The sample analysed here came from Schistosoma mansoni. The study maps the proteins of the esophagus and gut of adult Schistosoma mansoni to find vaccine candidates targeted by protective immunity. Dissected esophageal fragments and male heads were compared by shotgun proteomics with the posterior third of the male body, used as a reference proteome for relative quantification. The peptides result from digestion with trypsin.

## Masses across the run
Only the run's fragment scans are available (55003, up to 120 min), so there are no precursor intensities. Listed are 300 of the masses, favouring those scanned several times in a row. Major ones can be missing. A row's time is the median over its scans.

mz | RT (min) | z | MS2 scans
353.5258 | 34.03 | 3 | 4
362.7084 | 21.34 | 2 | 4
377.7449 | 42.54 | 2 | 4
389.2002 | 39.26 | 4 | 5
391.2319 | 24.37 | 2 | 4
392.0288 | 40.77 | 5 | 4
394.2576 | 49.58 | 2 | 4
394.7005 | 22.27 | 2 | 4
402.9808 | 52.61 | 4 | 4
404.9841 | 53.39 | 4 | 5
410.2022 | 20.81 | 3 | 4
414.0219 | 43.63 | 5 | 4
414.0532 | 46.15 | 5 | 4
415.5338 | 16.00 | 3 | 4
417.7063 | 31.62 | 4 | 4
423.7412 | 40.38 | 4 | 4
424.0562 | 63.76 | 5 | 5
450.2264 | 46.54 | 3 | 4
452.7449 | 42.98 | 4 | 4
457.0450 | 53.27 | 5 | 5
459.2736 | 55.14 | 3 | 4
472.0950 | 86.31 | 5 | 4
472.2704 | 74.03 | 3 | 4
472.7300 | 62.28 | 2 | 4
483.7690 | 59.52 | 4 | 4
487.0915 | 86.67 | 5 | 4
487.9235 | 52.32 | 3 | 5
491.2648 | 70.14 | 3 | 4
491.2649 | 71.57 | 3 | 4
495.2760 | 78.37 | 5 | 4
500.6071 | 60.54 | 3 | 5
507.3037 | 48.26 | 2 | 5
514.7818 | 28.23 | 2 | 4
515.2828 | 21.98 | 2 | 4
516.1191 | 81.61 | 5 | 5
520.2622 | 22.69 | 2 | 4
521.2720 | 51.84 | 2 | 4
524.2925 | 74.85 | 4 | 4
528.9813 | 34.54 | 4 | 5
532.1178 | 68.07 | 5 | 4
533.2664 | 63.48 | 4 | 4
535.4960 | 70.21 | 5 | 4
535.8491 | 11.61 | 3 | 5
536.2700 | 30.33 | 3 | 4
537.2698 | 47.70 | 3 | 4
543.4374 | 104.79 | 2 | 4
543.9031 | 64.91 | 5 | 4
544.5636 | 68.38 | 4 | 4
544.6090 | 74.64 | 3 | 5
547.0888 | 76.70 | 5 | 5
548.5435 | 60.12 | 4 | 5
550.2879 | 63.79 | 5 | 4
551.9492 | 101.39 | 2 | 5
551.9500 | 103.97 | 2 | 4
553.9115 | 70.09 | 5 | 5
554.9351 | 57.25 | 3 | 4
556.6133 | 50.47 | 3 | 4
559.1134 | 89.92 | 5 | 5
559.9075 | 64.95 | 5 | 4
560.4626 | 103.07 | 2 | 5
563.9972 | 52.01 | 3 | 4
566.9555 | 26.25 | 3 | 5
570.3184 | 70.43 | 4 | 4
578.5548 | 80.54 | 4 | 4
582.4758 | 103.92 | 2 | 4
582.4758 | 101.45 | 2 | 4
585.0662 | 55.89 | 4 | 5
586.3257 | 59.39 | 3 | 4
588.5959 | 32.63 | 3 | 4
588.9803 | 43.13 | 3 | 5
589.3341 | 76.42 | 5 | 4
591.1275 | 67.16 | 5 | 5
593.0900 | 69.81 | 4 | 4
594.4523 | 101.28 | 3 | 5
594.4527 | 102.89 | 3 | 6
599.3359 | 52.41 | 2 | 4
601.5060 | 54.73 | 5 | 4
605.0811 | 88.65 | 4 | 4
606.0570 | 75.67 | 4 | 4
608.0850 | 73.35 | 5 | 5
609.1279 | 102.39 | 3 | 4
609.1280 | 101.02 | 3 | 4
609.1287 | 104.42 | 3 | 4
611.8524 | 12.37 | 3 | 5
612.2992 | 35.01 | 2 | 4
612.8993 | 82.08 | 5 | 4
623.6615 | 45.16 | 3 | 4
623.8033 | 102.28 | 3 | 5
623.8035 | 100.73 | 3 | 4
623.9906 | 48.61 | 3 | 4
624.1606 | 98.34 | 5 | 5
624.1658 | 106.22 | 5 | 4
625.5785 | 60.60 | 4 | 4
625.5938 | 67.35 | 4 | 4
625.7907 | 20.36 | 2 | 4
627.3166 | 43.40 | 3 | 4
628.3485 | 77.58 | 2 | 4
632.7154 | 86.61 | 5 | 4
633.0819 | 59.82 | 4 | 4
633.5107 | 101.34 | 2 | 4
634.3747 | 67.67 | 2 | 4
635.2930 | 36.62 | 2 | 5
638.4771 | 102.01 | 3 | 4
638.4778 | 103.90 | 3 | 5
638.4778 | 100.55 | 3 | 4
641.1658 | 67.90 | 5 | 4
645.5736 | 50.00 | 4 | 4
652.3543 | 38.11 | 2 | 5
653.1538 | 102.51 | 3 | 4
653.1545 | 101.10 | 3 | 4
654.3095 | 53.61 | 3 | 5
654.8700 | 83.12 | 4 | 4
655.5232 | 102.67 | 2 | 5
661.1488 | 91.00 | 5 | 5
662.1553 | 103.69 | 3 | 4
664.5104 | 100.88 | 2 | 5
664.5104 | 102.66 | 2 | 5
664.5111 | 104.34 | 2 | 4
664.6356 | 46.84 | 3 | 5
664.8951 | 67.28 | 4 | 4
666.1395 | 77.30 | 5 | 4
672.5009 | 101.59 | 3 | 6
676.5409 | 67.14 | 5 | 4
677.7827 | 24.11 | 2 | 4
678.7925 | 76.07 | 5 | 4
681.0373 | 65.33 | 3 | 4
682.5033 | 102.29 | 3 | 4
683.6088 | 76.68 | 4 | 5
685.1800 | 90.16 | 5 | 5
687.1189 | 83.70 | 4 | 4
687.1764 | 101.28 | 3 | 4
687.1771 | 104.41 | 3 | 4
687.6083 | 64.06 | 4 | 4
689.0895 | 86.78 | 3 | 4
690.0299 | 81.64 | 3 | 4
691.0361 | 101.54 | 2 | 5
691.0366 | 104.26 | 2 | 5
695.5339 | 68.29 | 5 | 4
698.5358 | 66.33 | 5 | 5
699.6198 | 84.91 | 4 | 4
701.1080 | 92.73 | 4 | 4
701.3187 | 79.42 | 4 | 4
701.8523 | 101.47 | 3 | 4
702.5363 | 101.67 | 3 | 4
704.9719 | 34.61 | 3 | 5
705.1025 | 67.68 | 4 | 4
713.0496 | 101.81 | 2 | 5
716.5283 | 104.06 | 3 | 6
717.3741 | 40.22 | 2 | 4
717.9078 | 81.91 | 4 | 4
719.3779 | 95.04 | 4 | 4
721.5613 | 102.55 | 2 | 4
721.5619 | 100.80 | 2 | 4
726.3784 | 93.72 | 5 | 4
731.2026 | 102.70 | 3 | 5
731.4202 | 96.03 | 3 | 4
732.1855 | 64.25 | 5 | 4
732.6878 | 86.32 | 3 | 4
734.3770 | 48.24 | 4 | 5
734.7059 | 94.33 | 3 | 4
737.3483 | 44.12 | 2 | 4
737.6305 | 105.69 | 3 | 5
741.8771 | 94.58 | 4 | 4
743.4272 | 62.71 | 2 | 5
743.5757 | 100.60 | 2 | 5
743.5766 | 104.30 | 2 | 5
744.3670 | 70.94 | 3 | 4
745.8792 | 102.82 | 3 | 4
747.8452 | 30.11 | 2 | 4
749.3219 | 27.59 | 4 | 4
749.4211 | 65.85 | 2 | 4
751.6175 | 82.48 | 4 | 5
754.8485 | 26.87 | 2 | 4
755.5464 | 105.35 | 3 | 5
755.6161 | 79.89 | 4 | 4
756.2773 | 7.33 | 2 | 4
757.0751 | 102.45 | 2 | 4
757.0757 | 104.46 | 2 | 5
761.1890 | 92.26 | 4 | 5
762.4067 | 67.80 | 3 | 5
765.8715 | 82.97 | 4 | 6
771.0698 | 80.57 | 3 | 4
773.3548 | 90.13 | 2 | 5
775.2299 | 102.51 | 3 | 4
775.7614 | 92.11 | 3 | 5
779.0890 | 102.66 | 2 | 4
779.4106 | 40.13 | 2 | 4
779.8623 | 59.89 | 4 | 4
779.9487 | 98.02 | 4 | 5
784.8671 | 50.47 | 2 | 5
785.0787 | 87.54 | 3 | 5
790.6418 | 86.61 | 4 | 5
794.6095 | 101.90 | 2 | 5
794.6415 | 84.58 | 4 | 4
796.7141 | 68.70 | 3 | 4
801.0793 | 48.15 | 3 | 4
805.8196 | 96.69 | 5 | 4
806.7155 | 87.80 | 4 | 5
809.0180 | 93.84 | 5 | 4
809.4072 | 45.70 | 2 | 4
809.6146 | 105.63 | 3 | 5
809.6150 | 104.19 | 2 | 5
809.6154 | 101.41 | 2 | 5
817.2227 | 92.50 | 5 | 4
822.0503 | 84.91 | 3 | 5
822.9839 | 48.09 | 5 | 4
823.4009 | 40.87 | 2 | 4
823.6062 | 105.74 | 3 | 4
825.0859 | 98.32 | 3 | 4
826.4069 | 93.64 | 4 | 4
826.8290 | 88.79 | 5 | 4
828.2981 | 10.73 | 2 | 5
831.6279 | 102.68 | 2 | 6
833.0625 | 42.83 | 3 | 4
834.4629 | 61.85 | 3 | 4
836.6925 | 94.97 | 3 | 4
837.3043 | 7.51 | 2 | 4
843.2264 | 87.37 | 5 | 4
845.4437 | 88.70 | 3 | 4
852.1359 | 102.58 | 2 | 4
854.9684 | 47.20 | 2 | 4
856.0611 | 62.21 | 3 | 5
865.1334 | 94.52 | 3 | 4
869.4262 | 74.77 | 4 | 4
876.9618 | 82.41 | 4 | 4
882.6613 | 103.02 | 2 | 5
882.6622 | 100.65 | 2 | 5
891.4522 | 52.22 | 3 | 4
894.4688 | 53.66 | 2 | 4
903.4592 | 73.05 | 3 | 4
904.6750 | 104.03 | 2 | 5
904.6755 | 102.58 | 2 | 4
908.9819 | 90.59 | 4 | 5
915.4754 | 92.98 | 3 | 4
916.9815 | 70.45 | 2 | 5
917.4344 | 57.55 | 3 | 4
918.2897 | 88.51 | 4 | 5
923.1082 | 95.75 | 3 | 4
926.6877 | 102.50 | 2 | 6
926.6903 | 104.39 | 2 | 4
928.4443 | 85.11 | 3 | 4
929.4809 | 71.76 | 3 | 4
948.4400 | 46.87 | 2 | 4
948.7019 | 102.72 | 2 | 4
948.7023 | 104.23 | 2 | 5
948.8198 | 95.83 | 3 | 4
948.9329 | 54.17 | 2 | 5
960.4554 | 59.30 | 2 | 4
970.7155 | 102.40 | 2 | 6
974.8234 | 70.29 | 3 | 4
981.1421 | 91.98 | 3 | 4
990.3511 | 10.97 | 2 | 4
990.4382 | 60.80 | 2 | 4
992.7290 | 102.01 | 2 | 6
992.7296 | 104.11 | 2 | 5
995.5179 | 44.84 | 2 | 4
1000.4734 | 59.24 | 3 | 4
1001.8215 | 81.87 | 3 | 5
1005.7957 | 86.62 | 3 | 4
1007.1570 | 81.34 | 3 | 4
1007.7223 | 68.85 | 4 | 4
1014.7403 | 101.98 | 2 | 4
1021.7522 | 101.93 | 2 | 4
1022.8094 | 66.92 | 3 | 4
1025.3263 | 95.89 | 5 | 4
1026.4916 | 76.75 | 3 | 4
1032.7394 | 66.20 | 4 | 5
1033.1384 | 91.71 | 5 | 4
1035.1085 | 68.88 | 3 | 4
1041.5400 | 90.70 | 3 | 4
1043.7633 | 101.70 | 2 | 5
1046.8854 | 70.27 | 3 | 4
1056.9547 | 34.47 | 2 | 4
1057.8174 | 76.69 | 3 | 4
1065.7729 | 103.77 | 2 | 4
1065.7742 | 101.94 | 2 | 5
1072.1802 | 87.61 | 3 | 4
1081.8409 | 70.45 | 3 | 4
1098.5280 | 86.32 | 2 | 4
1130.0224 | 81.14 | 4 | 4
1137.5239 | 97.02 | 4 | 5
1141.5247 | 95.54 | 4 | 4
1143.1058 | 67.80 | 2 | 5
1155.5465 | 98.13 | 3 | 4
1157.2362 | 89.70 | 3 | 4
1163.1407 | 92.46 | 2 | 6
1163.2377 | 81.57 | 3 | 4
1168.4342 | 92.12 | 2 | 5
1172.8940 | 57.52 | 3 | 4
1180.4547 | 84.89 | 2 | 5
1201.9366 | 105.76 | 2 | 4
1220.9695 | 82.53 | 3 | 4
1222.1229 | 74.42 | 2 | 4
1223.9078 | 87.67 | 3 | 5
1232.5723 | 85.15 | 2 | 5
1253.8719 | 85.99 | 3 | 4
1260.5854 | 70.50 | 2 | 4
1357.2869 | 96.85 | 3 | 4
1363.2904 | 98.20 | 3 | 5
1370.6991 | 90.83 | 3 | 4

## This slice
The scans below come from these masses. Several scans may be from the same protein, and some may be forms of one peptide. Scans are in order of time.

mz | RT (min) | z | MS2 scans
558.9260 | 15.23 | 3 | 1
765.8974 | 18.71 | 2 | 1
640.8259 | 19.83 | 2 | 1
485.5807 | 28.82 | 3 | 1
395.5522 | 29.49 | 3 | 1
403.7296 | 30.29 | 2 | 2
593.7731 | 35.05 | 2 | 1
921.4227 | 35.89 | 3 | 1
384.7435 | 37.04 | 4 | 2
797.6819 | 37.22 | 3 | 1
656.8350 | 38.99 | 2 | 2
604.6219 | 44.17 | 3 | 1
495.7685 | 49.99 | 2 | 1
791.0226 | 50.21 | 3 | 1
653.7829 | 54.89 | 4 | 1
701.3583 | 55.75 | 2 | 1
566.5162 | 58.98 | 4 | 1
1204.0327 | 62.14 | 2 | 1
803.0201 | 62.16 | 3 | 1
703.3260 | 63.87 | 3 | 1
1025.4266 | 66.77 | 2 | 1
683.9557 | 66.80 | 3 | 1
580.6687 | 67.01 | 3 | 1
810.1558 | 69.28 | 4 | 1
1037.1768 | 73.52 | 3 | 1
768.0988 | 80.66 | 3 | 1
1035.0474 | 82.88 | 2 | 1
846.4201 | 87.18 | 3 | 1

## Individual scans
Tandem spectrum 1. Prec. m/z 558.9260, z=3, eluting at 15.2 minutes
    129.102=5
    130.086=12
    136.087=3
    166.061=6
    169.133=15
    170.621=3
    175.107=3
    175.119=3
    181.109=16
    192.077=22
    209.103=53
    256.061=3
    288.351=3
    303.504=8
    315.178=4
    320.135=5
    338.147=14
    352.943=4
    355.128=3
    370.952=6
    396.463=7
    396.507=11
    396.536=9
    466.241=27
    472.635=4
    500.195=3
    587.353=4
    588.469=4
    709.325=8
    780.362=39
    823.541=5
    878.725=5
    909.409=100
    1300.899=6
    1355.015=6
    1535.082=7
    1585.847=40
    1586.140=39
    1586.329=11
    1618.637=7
Likeliest peptide: none found

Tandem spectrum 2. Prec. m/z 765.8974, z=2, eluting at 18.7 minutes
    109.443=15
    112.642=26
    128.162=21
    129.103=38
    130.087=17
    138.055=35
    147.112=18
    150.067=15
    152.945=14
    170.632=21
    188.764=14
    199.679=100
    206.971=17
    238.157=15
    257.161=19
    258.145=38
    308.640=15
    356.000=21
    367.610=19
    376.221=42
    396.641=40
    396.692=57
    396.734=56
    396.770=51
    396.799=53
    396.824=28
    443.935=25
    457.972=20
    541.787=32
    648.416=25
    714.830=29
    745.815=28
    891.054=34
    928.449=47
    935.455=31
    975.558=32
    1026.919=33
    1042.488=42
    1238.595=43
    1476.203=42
Likeliest peptide: KALRDDNDNITQK (prob. 0.90)
Source protein: Myb-like protein AA (A0A3Q0KHX9)
Peak labels: 129.103 = y1-H2O+; 130.087 = y1-NH3+; 147.112 = y1+; 257.161 = y2-H2O+; 258.145 = y2-NH3+; 376.221 = y3+; 928.449 = b8+; 1042.488 = b9+; 1238.595 = b11-H2O+

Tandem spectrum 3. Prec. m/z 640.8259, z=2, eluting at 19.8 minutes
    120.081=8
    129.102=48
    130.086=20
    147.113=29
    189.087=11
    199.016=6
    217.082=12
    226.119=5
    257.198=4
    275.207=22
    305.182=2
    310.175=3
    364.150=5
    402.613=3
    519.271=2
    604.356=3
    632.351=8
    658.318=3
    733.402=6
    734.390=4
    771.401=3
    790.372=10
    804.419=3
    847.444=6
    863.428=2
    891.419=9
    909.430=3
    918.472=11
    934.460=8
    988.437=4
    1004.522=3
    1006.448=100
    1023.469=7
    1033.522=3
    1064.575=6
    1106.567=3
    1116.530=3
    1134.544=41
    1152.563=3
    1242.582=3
Likeliest peptide: SEFIREEDKK (prob. 0.99)
Source protein: Dipeptidyl peptidase 3 (G4VG40)
Peak labels: 120.081 = imm F; 129.102 = y1-H2O+; 130.086 = y1-NH3+; 147.113 = y1+; 189.087 = a2+; 217.082 = b2+; 257.198 = y2-H2O+; 275.207 = y2+; 364.150 = b3+; 804.419 = y6+; 863.428 = a7+; 891.419 = b7+; 988.437 = b8-H2O+; 1006.448 = b8+; 1064.575 = y8+; 1116.530 = b9-H2O+; 1134.544 = b9+

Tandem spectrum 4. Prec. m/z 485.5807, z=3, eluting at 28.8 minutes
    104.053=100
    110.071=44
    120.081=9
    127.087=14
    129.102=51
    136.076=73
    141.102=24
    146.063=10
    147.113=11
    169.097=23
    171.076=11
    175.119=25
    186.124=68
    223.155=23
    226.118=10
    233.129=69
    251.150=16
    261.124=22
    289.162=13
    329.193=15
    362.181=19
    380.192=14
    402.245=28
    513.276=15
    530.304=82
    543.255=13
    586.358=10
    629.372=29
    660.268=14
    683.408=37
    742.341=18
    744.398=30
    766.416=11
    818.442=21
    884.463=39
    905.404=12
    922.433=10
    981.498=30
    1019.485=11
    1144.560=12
Likeliest peptide: NVPYYSNDKINK (prob. 0.90)
Source protein: Myb-like protein AA (A0A3Q0KHX9)
Peak labels: 129.102 = y1-H2O+; 136.076 = imm Y; 147.113 = y1+; 186.124 = a2+; 818.442 = y7+; 981.498 = y8+; 1144.560 = y9+
Likely co-fragmented peptide: HIEYSTTSPYGC[+57.0215]GRPGR (4+), giving 175.119 = y1+; 251.150 = b2+; 329.193 = y3+; 380.192 = b3+; 543.255 = b4+; 922.433 = y8+; 1019.485 = y9+

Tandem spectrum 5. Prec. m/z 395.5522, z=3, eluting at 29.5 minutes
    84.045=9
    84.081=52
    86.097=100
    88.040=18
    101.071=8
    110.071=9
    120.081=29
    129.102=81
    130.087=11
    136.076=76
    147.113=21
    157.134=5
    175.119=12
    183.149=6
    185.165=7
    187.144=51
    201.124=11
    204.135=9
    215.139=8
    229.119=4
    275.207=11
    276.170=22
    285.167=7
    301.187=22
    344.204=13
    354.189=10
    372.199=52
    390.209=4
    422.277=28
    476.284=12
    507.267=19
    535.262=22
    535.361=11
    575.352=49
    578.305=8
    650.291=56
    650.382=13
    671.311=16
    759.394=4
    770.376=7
Likeliest peptide: RAGSYDIFKK (prob. 0.99)
Source protein: Eukaryotic translation initiation factor 2 subunit 1 (Q95W35)
Peak labels: 84.081 = imm K-NH3; 86.097 = imm L/I; 88.040 = imm D; 120.081 = imm F; 129.102 = y1-H2O+; 130.087 = y1-NH3+; 136.076 = imm Y; 147.113 = y1+; 201.124 = internal DI-CO; 229.119 = internal DI; 275.207 = y2+; 276.170 = internal FK; 285.167 = b3+; 344.204 = a4+; 354.189 = b4-H2O+; 372.199 = b4+; 422.277 = y3+; 507.267 = a5+; 535.262 = b5+; 535.361 = y4+; 650.291 = b6+; 650.382 = y5+

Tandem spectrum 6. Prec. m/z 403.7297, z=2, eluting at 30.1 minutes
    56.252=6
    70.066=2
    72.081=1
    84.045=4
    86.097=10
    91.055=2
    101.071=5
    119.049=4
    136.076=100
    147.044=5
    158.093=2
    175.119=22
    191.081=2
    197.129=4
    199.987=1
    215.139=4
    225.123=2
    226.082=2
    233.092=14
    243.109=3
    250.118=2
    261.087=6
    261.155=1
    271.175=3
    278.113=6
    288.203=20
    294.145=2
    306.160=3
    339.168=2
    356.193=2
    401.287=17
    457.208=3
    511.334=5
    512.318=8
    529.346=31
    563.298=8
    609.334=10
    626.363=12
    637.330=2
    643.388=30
Likeliest peptide: unknown

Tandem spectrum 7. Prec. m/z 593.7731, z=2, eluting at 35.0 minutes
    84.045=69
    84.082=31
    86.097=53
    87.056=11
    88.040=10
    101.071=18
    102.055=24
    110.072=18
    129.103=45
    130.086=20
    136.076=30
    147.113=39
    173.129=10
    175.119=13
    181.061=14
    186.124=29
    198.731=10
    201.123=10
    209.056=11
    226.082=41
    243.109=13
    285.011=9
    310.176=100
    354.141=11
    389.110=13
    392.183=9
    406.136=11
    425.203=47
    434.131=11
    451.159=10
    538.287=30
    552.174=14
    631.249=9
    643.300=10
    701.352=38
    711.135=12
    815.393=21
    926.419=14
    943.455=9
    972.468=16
Likeliest peptide: ENQNYLDYK (prob. 0.99)
Source protein: Myb-like protein AA (A0A3Q0KHX9)
Peak labels: 84.045 = imm E-H2O; 84.082 = imm K-NH3; 86.097 = imm L/I; 87.056 = imm N; 88.040 = imm D; 101.071 = imm Q; 102.055 = a1+; 129.103 = y1-H2O+; 130.086 = y1-NH3+; 136.076 = imm Y; 147.113 = y1+; 226.082 = b2-H2O+; 243.109 = internal NQ; 310.176 = y2+; 354.141 = b3-H2O+; 392.183 = internal YLD; 425.203 = y3+; 538.287 = y4+; 631.249 = b5-H2O+; 701.352 = y5+; 815.393 = y6+; 926.419 = y7-NH3+; 943.455 = y7+

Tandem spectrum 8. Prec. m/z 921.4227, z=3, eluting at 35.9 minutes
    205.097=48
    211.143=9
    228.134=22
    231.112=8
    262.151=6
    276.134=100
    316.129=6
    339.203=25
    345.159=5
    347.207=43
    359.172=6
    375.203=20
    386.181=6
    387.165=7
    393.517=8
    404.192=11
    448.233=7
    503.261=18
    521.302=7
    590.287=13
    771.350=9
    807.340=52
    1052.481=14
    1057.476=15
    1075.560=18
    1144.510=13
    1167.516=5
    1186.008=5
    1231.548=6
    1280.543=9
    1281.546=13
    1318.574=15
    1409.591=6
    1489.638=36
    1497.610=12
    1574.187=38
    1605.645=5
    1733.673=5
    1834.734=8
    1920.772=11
Likeliest peptide: FGAVQPIQSTEDGNSSSHLGC[+57.0215]SGGQNK (prob. 0.90)
Source protein: Phosphodiesterase (A0AA82MPR5)
Peak labels: 205.097 = b2+; 211.143 = internal PI; 228.134 = internal VQ; 276.134 = b3+; 339.203 = internal QPI; 347.207 = a4+; 375.203 = b4+; 503.261 = b5+; 590.287 = y6+; 807.340 = y8+; 1057.476 = y10+; 1144.510 = y11+; 1186.008 = y23-NH3++; 1231.548 = y12+; 1318.574 = y13+; 1489.638 = y15+; 1834.734 = y18+

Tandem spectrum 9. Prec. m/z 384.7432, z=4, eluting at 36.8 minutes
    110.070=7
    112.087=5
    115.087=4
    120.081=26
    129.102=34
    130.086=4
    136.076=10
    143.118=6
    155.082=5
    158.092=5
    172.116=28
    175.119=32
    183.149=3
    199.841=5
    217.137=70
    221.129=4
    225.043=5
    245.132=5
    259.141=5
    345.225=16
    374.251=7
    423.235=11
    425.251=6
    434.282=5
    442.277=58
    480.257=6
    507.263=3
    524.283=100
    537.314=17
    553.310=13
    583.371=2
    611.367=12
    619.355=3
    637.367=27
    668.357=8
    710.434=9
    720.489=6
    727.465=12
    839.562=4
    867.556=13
Likeliest peptide: KKPRPIFVQPGLR (prob. 0.99)
Source protein: Dipeptidyl peptidase 3 (G4VG40)
Peak labels: 112.087 = imm R-NH3; 120.081 = imm F; 129.102 = b2++; 158.092 = y1-NH3+; 175.119 = y1+; 345.225 = y3+; 425.251 = y4-NH3+; 434.282 = b7++; 442.277 = y4+; 553.310 = y5-NH3+; 611.367 = internal PRPIF; 710.434 = internal PRPIFV; 720.489 = b6+; 839.562 = a7+; 867.556 = b7+

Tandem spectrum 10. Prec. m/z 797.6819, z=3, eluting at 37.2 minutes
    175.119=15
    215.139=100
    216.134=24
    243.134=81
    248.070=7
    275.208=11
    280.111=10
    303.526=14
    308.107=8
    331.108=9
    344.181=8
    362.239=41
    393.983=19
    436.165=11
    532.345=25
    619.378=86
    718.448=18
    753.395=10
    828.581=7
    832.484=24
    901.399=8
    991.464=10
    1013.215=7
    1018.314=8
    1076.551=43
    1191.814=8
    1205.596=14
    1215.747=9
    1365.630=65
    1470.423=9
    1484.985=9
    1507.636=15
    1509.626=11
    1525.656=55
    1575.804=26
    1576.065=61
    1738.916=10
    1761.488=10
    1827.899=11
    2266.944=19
Likeliest peptide: IETSC[+57.0215]FQC[+57.0215]C[+57.0215]EDENVSGISKK (prob. 0.99)
Source protein: 15 kDa selenoprotein (A0A5K4FCF6)
Peak labels: 215.139 = a2+; 216.134 = internal SK; 243.134 = b2+; 248.070 = internal SC[+57.0215]; 275.208 = y2+; 280.111 = internal C[+57.0215]F-CO; 308.107 = internal C[+57.0215]F; 344.181 = b3+; 362.239 = y3+; 436.165 = internal C[+57.0215]FQ; 532.345 = y5+; 619.378 = y6+; 718.448 = y7+; 832.484 = y8+; 1076.551 = y10+; 1205.596 = y11+; 1365.630 = y12+; 1525.656 = y13+

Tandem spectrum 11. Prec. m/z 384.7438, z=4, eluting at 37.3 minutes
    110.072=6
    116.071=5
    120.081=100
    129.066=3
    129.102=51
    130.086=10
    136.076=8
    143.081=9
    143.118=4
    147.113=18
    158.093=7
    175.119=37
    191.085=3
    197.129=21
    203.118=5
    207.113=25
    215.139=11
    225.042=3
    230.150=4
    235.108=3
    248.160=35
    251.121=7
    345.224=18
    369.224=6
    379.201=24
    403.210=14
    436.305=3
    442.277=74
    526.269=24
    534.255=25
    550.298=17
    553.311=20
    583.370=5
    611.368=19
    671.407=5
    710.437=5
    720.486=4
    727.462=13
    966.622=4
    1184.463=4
The same precursor as scan 9 and at about the same time. The peaks in common include scan 9's b2++, b6+, y1+, y3+ and y4+.
Likeliest peptide: KKPRPIFVQPGLR (prob. 0.99)
Source protein: Dipeptidyl peptidase 3 (G4VG40)
Peak labels: 120.081 = imm F; 129.102 = b2++; 158.093 = y1-NH3+; 175.119 = y1+; 345.224 = y3+; 442.277 = y4+; 553.311 = y5-NH3+; 611.368 = internal PRPIF; 710.437 = internal PRPIFV; 720.486 = b6+; 966.622 = b8+

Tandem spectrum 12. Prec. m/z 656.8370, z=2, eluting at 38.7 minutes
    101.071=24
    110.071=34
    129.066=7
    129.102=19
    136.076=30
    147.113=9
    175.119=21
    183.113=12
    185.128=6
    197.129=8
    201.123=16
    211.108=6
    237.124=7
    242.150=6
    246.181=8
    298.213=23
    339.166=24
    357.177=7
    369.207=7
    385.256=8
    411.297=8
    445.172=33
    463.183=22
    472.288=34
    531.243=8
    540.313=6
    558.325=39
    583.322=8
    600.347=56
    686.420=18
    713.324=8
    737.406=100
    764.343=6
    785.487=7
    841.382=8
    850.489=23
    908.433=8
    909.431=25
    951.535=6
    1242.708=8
Likeliest peptide: [-17.0265]-QSYTIHQSPLR (prob. 0.99)
Source protein: Myb-like protein AA (A0A3Q0KHX9)
Peak labels: 101.071 = imm Q; 110.071 = imm H; 136.076 = imm Y; 175.119 = y1+; 369.207 = y6++; 385.256 = y3+; 445.172 = b4-H2O+; 463.183 = b4+; 472.288 = y4+; 583.322 = y5-NH3+; 600.347 = y5+; 713.324 = b6+; 737.406 = y6+; 841.382 = b7+; 850.489 = y7+; 951.535 = y8+

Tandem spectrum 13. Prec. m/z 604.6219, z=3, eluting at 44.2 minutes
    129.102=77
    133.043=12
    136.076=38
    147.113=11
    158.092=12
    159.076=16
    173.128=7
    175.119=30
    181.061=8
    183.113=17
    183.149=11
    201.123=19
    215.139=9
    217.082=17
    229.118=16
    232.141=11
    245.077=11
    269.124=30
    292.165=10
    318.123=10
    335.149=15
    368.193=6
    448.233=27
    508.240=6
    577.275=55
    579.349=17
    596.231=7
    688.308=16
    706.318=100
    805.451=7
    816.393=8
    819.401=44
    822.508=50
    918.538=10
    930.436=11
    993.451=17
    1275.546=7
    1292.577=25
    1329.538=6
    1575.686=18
Likeliest peptide: LDYKTDEQLEELC[+57.0215]R (prob. 0.99)
Source protein: Eukaryotic translation initiation factor 2 subunit 1 (Q95W35)
Peak labels: 133.043 = imm C(cam); 136.076 = imm Y; 158.092 = y1-NH3+; 175.119 = y1+; 201.123 = a2+; 217.082 = internal TD; 229.118 = b2+; 245.077 = internal DE; 292.165 = internal YK; 318.123 = y2-NH3+; 335.149 = y2+; 448.233 = y3+; 508.240 = internal DYKT; 577.275 = y4+; 688.308 = y5-H2O+; 706.318 = y5+; 819.401 = y6+; 930.436 = y7-NH3+; 993.451 = b8+; 1275.546 = y10-NH3+; 1292.577 = y10+

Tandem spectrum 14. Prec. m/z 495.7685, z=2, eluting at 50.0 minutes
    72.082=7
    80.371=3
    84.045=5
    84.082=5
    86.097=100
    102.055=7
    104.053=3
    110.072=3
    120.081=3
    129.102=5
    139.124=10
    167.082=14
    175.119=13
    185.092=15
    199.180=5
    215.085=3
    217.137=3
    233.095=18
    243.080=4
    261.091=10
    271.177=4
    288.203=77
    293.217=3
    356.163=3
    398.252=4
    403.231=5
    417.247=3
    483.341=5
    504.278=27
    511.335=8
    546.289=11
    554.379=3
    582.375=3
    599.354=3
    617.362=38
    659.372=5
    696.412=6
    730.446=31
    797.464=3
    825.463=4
Likeliest peptide: EMLLTDIR (prob. 0.99)
Source protein: Eukaryotic translation initiation factor 2 subunit 1 (Q95W35)
Peak labels: 84.045 = imm E-H2O; 86.097 = imm L/I; 102.055 = a1+; 104.053 = imm M; 175.119 = y1+; 233.095 = a2+; 243.080 = b2-H2O+; 261.091 = b2+; 271.177 = y2-NH3+; 288.203 = y2+; 356.163 = b3-H2O+; 403.231 = y3+; 504.278 = y4+; 599.354 = y5-H2O+; 617.362 = y5+; 730.446 = y6+
Likely co-fragmented peptide: RLQLANEIEEIR (3+), giving 398.252 = b3+; 417.247 = y3+; 511.335 = b4+; 546.289 = y4+; 582.375 = b5+; 659.372 = y5+; 696.412 = b6+; 825.463 = b7+

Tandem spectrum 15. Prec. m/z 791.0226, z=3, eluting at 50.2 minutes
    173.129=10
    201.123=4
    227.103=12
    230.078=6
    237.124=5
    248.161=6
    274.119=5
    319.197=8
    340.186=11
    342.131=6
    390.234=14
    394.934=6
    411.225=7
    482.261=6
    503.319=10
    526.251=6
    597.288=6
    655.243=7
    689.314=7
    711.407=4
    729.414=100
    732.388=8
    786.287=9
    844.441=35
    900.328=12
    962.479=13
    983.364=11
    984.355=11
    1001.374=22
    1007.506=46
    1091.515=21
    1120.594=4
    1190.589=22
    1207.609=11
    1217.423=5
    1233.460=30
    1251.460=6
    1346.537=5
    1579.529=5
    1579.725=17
Likeliest peptide: DNSNSHMNTYSLYDPELAATK (prob. 0.99)
Source protein: Myb-like protein AA (A0A3Q0KHX9)
Peak labels: 173.129 = internal SL-CO; 201.123 = internal SL; 227.103 = internal PE; 230.078 = b2+; 248.161 = y2+; 319.197 = y3+; 340.186 = internal PEL; 342.131 = internal DPE; 390.234 = y4+; 411.225 = internal PELA; 482.261 = internal PELAA; 503.319 = y5+; 655.243 = b6+; 711.407 = y7-H2O+; 729.414 = y7+; 786.287 = b7+; 844.441 = y8+; 900.328 = b8+; 983.364 = b9-H2O+; 984.355 = b9-NH3+; 1001.374 = b9+; 1007.506 = y9+; 1120.594 = y10+; 1190.589 = y11-NH3+; 1207.609 = y11+; 1233.460 = b11-H2O+; 1251.460 = b11+; 1346.537 = b12-H2O+

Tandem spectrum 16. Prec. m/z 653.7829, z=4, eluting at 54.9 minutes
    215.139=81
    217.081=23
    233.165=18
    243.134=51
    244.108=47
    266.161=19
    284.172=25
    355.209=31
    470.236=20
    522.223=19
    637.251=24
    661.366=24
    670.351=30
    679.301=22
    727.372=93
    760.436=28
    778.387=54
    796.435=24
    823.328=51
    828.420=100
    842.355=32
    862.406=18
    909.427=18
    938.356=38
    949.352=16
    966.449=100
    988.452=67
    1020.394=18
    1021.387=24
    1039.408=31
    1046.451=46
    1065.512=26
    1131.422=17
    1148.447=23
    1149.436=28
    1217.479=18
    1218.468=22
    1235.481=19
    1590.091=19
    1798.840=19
Likeliest peptide: IESEMWDHYAQSFC[+57.0215]TGSLDAHK (prob. 0.90)
Source protein: Dipeptidyl peptidase 3 (G4VG40)
Peak labels: 215.139 = a2+; 243.134 = b2+; 266.161 = y2-H2O+; 284.172 = y2+; 355.209 = y3+; 470.236 = y4+; 670.351 = y6+; 727.372 = y7+; 828.420 = y8+; 988.452 = y9+

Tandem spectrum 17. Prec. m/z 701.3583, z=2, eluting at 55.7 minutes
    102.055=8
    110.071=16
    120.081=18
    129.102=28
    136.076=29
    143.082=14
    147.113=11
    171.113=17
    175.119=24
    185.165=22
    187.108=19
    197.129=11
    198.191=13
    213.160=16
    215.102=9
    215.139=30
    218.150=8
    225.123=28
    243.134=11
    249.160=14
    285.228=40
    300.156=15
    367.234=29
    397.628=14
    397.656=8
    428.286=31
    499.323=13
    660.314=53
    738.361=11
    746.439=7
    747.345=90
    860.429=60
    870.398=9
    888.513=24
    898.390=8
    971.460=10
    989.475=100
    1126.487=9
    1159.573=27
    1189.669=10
Likeliest peptide: ELGIEISPIC[+57.0215]DR (prob. 0.99)
Source protein: Phosphodiesterase (A0AA82MPR5)
Peak labels: 102.055 = a1+; 171.113 = internal LG; 175.119 = y1+; 215.139 = a2+; 225.123 = b2-H2O+; 243.134 = b2+; 300.156 = b3+; 660.314 = y5+; 747.345 = y6+; 860.429 = y7+; 971.460 = y8-H2O+; 989.475 = y8+; 1159.573 = y10+

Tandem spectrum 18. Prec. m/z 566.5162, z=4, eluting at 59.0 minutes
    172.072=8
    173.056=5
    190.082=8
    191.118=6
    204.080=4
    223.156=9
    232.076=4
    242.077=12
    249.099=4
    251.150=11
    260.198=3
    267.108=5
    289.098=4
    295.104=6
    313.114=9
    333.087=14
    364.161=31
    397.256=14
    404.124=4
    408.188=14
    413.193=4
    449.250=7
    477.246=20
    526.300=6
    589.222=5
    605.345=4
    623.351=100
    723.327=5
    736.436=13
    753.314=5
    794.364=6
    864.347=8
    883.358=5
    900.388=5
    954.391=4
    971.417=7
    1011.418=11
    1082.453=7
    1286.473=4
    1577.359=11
Likeliest peptide: DGC[+57.0215]AFFQHYC[+57.0215]QLLPEHIK (prob. 0.99)
Source protein: Dipeptidyl peptidase 3 (G4VG40)
Peak labels: 173.056 = b2+; 204.080 = internal C[+57.0215]A-CO; 223.156 = internal HI-CO; 232.076 = internal C[+57.0215]A; 249.099 = internal EH-H2O; 251.150 = internal HI; 260.198 = y2+; 267.108 = internal EH; 289.098 = internal C[+57.0215]Q; 333.087 = b3+; 364.161 = internal PEH; 397.256 = y3+; 404.124 = b4+; 413.193 = internal FQH; 477.246 = internal LPEH; 526.300 = y4+; 589.222 = internal QHYC[+57.0215]; 605.345 = y5-H2O+; 623.351 = y5+; 736.436 = y6+; 1286.473 = b10+

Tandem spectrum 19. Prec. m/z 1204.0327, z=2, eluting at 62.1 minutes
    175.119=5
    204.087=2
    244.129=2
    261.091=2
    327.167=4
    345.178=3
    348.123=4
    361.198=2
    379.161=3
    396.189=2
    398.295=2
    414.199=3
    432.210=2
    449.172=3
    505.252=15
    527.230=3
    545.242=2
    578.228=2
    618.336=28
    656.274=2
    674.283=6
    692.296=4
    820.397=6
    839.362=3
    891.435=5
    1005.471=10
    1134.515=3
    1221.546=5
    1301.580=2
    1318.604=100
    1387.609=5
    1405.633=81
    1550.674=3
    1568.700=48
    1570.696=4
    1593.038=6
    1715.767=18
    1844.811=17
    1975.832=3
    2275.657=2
Likeliest peptide: SGVTSMEFYSPSENASDIGSWR (prob. 0.99)
Source protein: Dipeptidyl peptidase 3 (G4VG40)
Peak labels: 175.119 = y1+; 244.129 = b3+; 261.091 = internal ME; 327.167 = b4-H2O+; 345.178 = b4+; 348.123 = internal SME; 361.198 = y2+; 414.199 = b5-H2O+; 432.210 = b5+; 449.172 = internal TSME; 505.252 = y4+; 545.242 = b6-H2O+; 618.336 = y5+; 674.283 = b7-H2O+; 692.296 = b7+; 820.397 = y7+; 839.362 = b8+; 891.435 = y8+; 1005.471 = y9+; 1134.515 = y10+; 1221.546 = y11+; 1301.580 = y12-NH3+; 1318.604 = y12+; 1405.633 = y13+; 1568.700 = y14+; 1715.767 = y15+; 1844.811 = y16+

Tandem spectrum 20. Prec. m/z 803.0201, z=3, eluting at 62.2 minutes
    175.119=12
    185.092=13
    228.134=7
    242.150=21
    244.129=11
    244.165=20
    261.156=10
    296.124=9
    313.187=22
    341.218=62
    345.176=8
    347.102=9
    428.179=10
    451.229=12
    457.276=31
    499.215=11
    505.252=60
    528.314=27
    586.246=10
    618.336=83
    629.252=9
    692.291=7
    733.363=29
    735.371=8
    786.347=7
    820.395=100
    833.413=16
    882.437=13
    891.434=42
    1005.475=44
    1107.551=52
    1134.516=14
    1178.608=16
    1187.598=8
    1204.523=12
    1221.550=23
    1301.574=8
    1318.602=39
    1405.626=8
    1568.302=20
The same neutral mass as scan 19, at another charge and at about the same time. Recurring here: scan 19's y5+, y7+, y8+, y9+, y10+, y11+, y12+ and y13+.
Likeliest peptide: SGVTSMEFYSPSENASDIGSWR (prob. 0.99)
Source protein: Dipeptidyl peptidase 3 (G4VG40)
Peak labels: 175.119 = y1+; 185.092 = internal SP; 244.129 = b3+; 345.176 = b4+; 428.179 = internal PSEN; 499.215 = internal PSENA; 505.252 = y4+; 586.246 = internal PSENAS; 618.336 = y5+; 692.291 = b7+; 733.363 = y6+; 820.395 = y7+; 891.434 = y8+; 1005.475 = y9+; 1134.516 = y10+; 1204.523 = y11-NH3+; 1221.550 = y11+; 1301.574 = y12-NH3+; 1318.602 = y12+; 1405.626 = y13+

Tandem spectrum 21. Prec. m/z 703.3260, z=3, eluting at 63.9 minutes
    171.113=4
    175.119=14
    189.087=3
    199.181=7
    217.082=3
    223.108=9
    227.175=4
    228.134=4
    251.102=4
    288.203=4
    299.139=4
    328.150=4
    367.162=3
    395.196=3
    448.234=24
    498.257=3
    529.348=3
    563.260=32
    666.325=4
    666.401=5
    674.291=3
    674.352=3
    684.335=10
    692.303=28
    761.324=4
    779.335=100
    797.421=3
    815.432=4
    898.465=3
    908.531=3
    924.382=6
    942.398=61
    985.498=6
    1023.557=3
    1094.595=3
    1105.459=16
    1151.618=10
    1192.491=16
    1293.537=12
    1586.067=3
Likeliest peptide: LGFGPTEITSYYSEDC[+57.0215]IR (prob. 0.99)
Source protein: Dipeptidyl peptidase 3 (G4VG40)
Peak labels: 171.113 = b2+; 175.119 = y1+; 189.087 = internal TS; 217.082 = internal SE; 223.108 = internal SY-CO; 251.102 = internal SY; 288.203 = y2+; 328.150 = internal PTE; 448.234 = y3+; 563.260 = y4+; 674.291 = y5-H2O+; 684.335 = b7-H2O+; 692.303 = y5+; 761.324 = y6-H2O+; 779.335 = y6+; 797.421 = b8-H2O+; 815.432 = b8+; 898.465 = b9-H2O+; 924.382 = y7-H2O+; 942.398 = y7+; 985.498 = b10-H2O+; 1105.459 = y8+; 1192.491 = y9+; 1293.537 = y10+
Likely co-fragmented peptide: IIVQLDNYGADELHQIIR (3+), giving 227.175 = b2+; 529.348 = y4+; 666.401 = y5+; 908.531 = y7+; 1023.557 = y8+; 1094.595 = y9+; 1151.618 = y10+

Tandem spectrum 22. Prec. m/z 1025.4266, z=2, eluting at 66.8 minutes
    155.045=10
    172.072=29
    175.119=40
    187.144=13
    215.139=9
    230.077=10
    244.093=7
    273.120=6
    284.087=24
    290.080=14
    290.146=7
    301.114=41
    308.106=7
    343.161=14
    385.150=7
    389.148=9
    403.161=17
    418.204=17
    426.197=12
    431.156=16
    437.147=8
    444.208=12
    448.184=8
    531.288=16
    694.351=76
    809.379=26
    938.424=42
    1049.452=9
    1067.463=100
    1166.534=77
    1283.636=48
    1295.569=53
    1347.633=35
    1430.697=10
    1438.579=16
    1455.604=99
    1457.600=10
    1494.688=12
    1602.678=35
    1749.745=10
Likeliest peptide: GNEFFC[+57.0215]EVEEDYIQDR (prob. 0.99)
Source protein: Casein kinase II subunit beta (G4VM90)
Peak labels: 155.045 = b2-NH3+; 172.072 = b2+; 175.119 = y1+; 244.093 = internal NE; 273.120 = a3+; 284.087 = b3-NH3+; 290.080 = internal C[+57.0215]E; 290.146 = y2+; 301.114 = b3+; 308.106 = internal FC[+57.0215]; 389.148 = internal C[+57.0215]EV; 418.204 = y3+; 431.156 = b4-NH3+; 437.147 = internal FC[+57.0215]E; 448.184 = b4+; 531.288 = y4+; 694.351 = y5+; 809.379 = y6+; 938.424 = y7+; 1049.452 = y8-H2O+; 1067.463 = y8+; 1166.534 = y9+; 1295.569 = y10+; 1438.579 = y11-NH3+; 1455.604 = y11+; 1602.678 = y12+; 1749.745 = y13+

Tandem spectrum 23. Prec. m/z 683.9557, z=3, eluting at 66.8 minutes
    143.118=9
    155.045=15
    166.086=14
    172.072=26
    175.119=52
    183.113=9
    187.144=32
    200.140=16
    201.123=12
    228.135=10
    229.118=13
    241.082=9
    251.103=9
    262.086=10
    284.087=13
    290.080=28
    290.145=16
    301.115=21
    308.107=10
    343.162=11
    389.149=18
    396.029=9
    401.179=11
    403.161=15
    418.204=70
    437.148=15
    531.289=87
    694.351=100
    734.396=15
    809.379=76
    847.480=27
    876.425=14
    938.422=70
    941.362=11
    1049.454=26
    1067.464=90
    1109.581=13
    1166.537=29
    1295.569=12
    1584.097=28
The same neutral mass as scan 22, in a different charge state and at about the same time. Shared peaks include that scan's y3+, y4+, y5+, y6+, y7+, y8+, y9+ and y10+.
Likeliest peptide: GNEFFC[+57.0215]EVEEDYIQDR (prob. 0.99)
Source protein: Casein kinase II subunit beta (G4VM90)
Peak labels: 155.045 = b2-NH3+; 172.072 = b2+; 175.119 = y1+; 201.123 = internal EV-CO; 229.118 = internal EV; 262.086 = internal C[+57.0215]E-CO; 284.087 = b3-NH3+; 290.080 = internal C[+57.0215]E; 290.145 = y2+; 301.115 = b3+; 308.107 = internal FC[+57.0215]; 389.149 = internal C[+57.0215]EV; 401.179 = y3-NH3+; 418.204 = y3+; 437.148 = internal FC[+57.0215]E; 531.289 = y4+; 694.351 = y5+; 809.379 = y6+; 938.422 = y7+; 1049.454 = y8-H2O+; 1067.464 = y8+; 1166.537 = y9+; 1295.569 = y10+

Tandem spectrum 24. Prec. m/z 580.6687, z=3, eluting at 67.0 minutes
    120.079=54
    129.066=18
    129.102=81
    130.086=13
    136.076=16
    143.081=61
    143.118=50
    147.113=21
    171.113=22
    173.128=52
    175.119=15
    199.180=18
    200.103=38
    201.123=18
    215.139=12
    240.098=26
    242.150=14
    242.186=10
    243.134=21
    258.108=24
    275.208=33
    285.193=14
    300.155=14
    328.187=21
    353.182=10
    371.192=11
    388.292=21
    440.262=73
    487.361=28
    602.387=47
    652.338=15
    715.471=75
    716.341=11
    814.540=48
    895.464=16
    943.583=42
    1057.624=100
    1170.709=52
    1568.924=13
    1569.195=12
Likeliest peptide: AAGLEQLNEVLDVIKK (prob. 0.99)
Source protein: Eukaryotic translation initiation factor 2 subunit 1 (Q95W35)
Peak labels: 129.066 = internal AG; 129.102 = y1-H2O+; 130.086 = y1-NH3+; 143.081 = b2+; 143.118 = internal GL-CO; 147.113 = y1+; 171.113 = internal GL; 200.103 = b3+; 215.139 = internal LE-CO; 240.098 = internal EQ-H2O; 242.150 = internal QL; 242.186 = internal IK; 243.134 = internal LE; 258.108 = internal EQ; 275.208 = y2+; 300.155 = internal GLE; 328.187 = internal VLD; 353.182 = internal LEQ-H2O; 371.192 = internal LEQ; 388.292 = y3+; 487.361 = y4+; 602.387 = y5+; 715.471 = y6+; 814.540 = y7+; 943.583 = y8+; 1057.624 = y9+; 1170.709 = y10+

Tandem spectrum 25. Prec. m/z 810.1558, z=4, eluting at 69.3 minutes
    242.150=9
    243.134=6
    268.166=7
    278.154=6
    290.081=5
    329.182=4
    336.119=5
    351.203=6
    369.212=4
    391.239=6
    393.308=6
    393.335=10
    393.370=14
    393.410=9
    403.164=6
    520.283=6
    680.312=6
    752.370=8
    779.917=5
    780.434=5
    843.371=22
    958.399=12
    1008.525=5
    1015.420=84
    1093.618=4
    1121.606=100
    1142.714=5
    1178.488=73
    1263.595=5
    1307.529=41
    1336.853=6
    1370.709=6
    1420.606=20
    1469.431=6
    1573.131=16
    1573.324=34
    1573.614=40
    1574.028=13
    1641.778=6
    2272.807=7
Likeliest peptide: KIQPAHFDALPLGTSLQLEYGDYC[+57.0215]ELMK (prob. 0.90)
Source protein: Dipeptidyl peptidase 3 (G4VG40)
Peak labels: 242.150 = internal IQ; 243.134 = internal LE; 268.166 = internal PLG; 278.154 = y2+; 290.081 = internal C[+57.0215]E; 329.182 = internal SLQ; 336.119 = internal YGD; 369.212 = internal PLGT; 391.239 = y3+; 403.164 = internal C[+57.0215]EL; 520.283 = y4+; 680.312 = y5+; 779.917 = b15-H2O++; 843.371 = y6+; 958.399 = y7+; 1008.525 = b9+; 1015.420 = y8+; 1093.618 = a10+; 1121.606 = b10+; 1178.488 = y9+; 1307.529 = y10+; 1420.606 = y11+

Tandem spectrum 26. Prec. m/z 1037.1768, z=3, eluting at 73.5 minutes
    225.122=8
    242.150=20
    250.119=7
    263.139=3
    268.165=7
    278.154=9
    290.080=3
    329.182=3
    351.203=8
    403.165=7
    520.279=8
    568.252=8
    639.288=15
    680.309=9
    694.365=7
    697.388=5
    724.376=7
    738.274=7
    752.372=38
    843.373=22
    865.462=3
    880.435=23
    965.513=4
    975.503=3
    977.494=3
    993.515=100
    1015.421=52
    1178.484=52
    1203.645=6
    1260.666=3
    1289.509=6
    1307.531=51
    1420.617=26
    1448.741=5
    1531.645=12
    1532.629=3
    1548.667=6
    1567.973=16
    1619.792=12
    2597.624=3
Compared with scan 25, the neutral mass is about 128.09 Da lighter. The peaks in common include that scan's y2+, y4+, y5+, y6+, y8+, y9+, y10+ and y11+. Moved by the same mass: that scan's b9+ to 880.435 (b8+ here), b10+ to 993.515 (b9+ here).
Likeliest peptide: IQPAHFDALPLGTSLQLEYGDYC[+57.0215]ELMK (prob. 0.99)
Source protein: Dipeptidyl peptidase 3 (G4VG40)
Peak labels: 225.122 = b2-NH3+; 242.150 = b2+; 268.165 = internal PLG; 278.154 = y2+; 290.080 = internal C[+57.0215]E; 329.182 = internal SLQ; 403.165 = internal C[+57.0215]EL; 520.279 = y4+; 568.252 = internal PAHFD; 639.288 = internal PAHFDA; 680.309 = y5+; 694.365 = b6+; 843.373 = y6+; 880.435 = b8+; 965.513 = a9+; 975.503 = b9-H2O+; 993.515 = b9+; 1015.421 = y8+; 1178.484 = y9+; 1203.645 = b11+; 1260.666 = b12+; 1289.509 = y10-H2O+; 1307.531 = y10+; 1420.617 = y11+; 1448.741 = b14+; 1531.645 = y12-NH3+; 1548.667 = y12+

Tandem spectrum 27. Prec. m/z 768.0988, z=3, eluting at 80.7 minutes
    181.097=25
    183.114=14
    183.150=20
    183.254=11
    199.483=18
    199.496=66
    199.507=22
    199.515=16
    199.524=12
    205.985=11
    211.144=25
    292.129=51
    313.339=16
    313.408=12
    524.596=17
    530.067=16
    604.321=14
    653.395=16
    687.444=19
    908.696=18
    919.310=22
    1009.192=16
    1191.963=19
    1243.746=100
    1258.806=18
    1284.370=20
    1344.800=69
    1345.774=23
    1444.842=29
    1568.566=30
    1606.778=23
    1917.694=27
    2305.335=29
Likeliest peptide: YQIDEPIVTPFAQILASLRK (prob. 0.60)
Source protein: Phosphodiesterase (A0AA82MPR5), if the peptide is right
Peak labels: 292.129 = b2+; 687.444 = y6+; 1243.746 = y11+; 1344.800 = y12+

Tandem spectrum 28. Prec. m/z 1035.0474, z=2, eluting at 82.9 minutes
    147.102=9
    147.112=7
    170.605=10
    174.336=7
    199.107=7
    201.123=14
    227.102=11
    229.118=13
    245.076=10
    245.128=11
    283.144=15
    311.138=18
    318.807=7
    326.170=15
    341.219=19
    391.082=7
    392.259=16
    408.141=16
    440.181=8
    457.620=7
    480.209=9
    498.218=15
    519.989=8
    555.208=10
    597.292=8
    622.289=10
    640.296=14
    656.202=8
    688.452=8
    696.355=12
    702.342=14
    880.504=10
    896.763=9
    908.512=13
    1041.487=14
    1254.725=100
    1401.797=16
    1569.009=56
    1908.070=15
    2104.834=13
Likeliest peptide: FYEDLFPEVGDVVLVTVK (prob. 0.90)
Source protein: Eukaryotic translation initiation factor 2 subunit 1 (Q95W35)
Peak labels: 147.112 = y1+; 283.144 = a2+; 311.138 = b2+; 326.170 = internal PEV; 408.141 = internal YED; 440.181 = b3+; 498.218 = internal PEVGD; 555.208 = b4+; 1254.725 = y12+; 1401.797 = y13+

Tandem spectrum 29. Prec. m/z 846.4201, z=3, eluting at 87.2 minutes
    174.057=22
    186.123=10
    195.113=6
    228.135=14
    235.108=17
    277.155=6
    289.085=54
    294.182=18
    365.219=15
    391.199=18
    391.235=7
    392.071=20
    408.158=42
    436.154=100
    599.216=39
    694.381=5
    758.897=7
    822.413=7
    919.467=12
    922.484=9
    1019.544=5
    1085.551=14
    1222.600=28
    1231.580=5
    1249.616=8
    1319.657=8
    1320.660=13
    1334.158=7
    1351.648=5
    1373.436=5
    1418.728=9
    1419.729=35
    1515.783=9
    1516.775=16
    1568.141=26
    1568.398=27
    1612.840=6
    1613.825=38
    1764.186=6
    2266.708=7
Likeliest peptide: [+42.0106]-MDFYINVPPPVHYLDVTEAFK (prob. 0.99)
Source protein: Dipeptidyl peptidase 3 (G4VG40)
Peak labels: 174.057 = b1+; 195.113 = internal PP; 228.135 = internal IN; 277.155 = y2-NH3+; 289.085 = b2+; 294.182 = y2+; 365.219 = y3+; 391.199 = internal YIN; 391.235 = internal VPPP; 408.158 = a3+; 436.154 = b3+; 599.216 = b4+; 694.381 = y6+; 922.484 = y8+; 1085.551 = y9+; 1222.600 = y10+; 1418.728 = y12+; 1515.783 = y13+; 1516.775 = y13+ isotope; 1612.840 = y14+

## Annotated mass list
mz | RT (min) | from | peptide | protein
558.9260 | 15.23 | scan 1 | unassigned | -
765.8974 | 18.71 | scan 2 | KALRDDNDNITQK | Myb-like protein AA (A0A3Q0KHX9)
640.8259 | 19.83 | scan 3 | SEFIREEDKK | Dipeptidyl peptidase 3 (G4VG40)
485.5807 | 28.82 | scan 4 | NVPYYSNDKINK | Myb-like protein AA (A0A3Q0KHX9)
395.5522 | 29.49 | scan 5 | RAGSYDIFKK | Eukaryotic translation initiation factor 2 subunit 1 (Q95W35)
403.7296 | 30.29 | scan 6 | unassigned | -
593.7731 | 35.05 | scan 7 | ENQNYLDYK | Myb-like protein AA (A0A3Q0KHX9)
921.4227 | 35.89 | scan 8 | FGAVQPIQSTEDGNSSSHLGC[+57.0215]SGGQNK | Phosphodiesterase (A0AA82MPR5)
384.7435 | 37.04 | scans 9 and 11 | KKPRPIFVQPGLR | Dipeptidyl peptidase 3 (G4VG40)
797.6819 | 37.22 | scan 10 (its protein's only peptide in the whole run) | IETSC[+57.0215]FQC[+57.0215]C[+57.0215]EDENVSGISKK | 15 kDa selenoprotein (A0A5K4FCF6) (rests on one peptide)
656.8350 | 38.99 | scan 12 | [-17.0265]-QSYTIHQSPLR | Myb-like protein AA (A0A3Q0KHX9)
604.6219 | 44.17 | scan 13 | LDYKTDEQLEELC[+57.0215]R | Eukaryotic translation initiation factor 2 subunit 1 (Q95W35)
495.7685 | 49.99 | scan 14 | EMLLTDIR | Eukaryotic translation initiation factor 2 subunit 1 (Q95W35)
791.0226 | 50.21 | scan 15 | DNSNSHMNTYSLYDPELAATK | Myb-like protein AA (A0A3Q0KHX9)
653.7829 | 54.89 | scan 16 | IESEMWDHYAQSFC[+57.0215]TGSLDAHK | Dipeptidyl peptidase 3 (G4VG40)
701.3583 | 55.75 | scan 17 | ELGIEISPIC[+57.0215]DR | Phosphodiesterase (A0AA82MPR5)
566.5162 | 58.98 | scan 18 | DGC[+57.0215]AFFQHYC[+57.0215]QLLPEHIK | Dipeptidyl peptidase 3 (G4VG40)
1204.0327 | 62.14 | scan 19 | SGVTSMEFYSPSENASDIGSWR | Dipeptidyl peptidase 3 (G4VG40)
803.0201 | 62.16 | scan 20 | SGVTSMEFYSPSENASDIGSWR | Dipeptidyl peptidase 3 (G4VG40)
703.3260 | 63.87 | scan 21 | LGFGPTEITSYYSEDC[+57.0215]IR | Dipeptidyl peptidase 3 (G4VG40)
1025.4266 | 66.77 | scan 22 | GNEFFC[+57.0215]EVEEDYIQDR | Casein kinase II subunit beta (G4VM90)
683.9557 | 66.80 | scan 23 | GNEFFC[+57.0215]EVEEDYIQDR | Casein kinase II subunit beta (G4VM90)
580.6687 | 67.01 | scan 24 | AAGLEQLNEVLDVIKK | Eukaryotic translation initiation factor 2 subunit 1 (Q95W35)
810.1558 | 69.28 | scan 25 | KIQPAHFDALPLGTSLQLEYGDYC[+57.0215]ELMK | Dipeptidyl peptidase 3 (G4VG40)
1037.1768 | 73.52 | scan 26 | IQPAHFDALPLGTSLQLEYGDYC[+57.0215]ELMK | Dipeptidyl peptidase 3 (G4VG40)
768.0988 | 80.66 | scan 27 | YQIDEPIVTPFAQILASLRK (uncertain) | Phosphodiesterase (A0AA82MPR5), if the peptide is right
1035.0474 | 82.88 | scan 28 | FYEDLFPEVGDVVLVTVK | Eukaryotic translation initiation factor 2 subunit 1 (Q95W35)
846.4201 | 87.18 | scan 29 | [+42.0106]-MDFYINVPPPVHYLDVTEAFK | Dipeptidyl peptidase 3 (G4VG40)

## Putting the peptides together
- Scans 2, 4, 7, 12 and 15: 5 peptides of Myb-like protein AA (A0A3Q0KHX9). These scans cover residues 80-90, 118-130, 137-148, 205-213 and 220-240 of its 256 residues.
- Scans 3, 9, 11, 16, 18, 19, 20, 21, 25, 26 and 29: 9 peptides of Dipeptidyl peptidase 3 (G4VG40). These scans cover residues 1-21, 158-175, 218-245, 262-283, 411-420, 540-561, 632-649 and 658-670 of its 725 residues.
- Scans 5, 13, 14, 24 and 28: 5 peptides of Eukaryotic translation initiation factor 2 subunit 1 (Q95W35). These scans cover residues 7-24, 118-131, 144-153, 172-179 and 243-258 of its 328 residues.
- Scans 8 and 17: 2 peptides of Phosphodiesterase (A0AA82MPR5). These scans cover residues 137-163 and 698-709 of its 772 residues. Scan 27 may belong here too.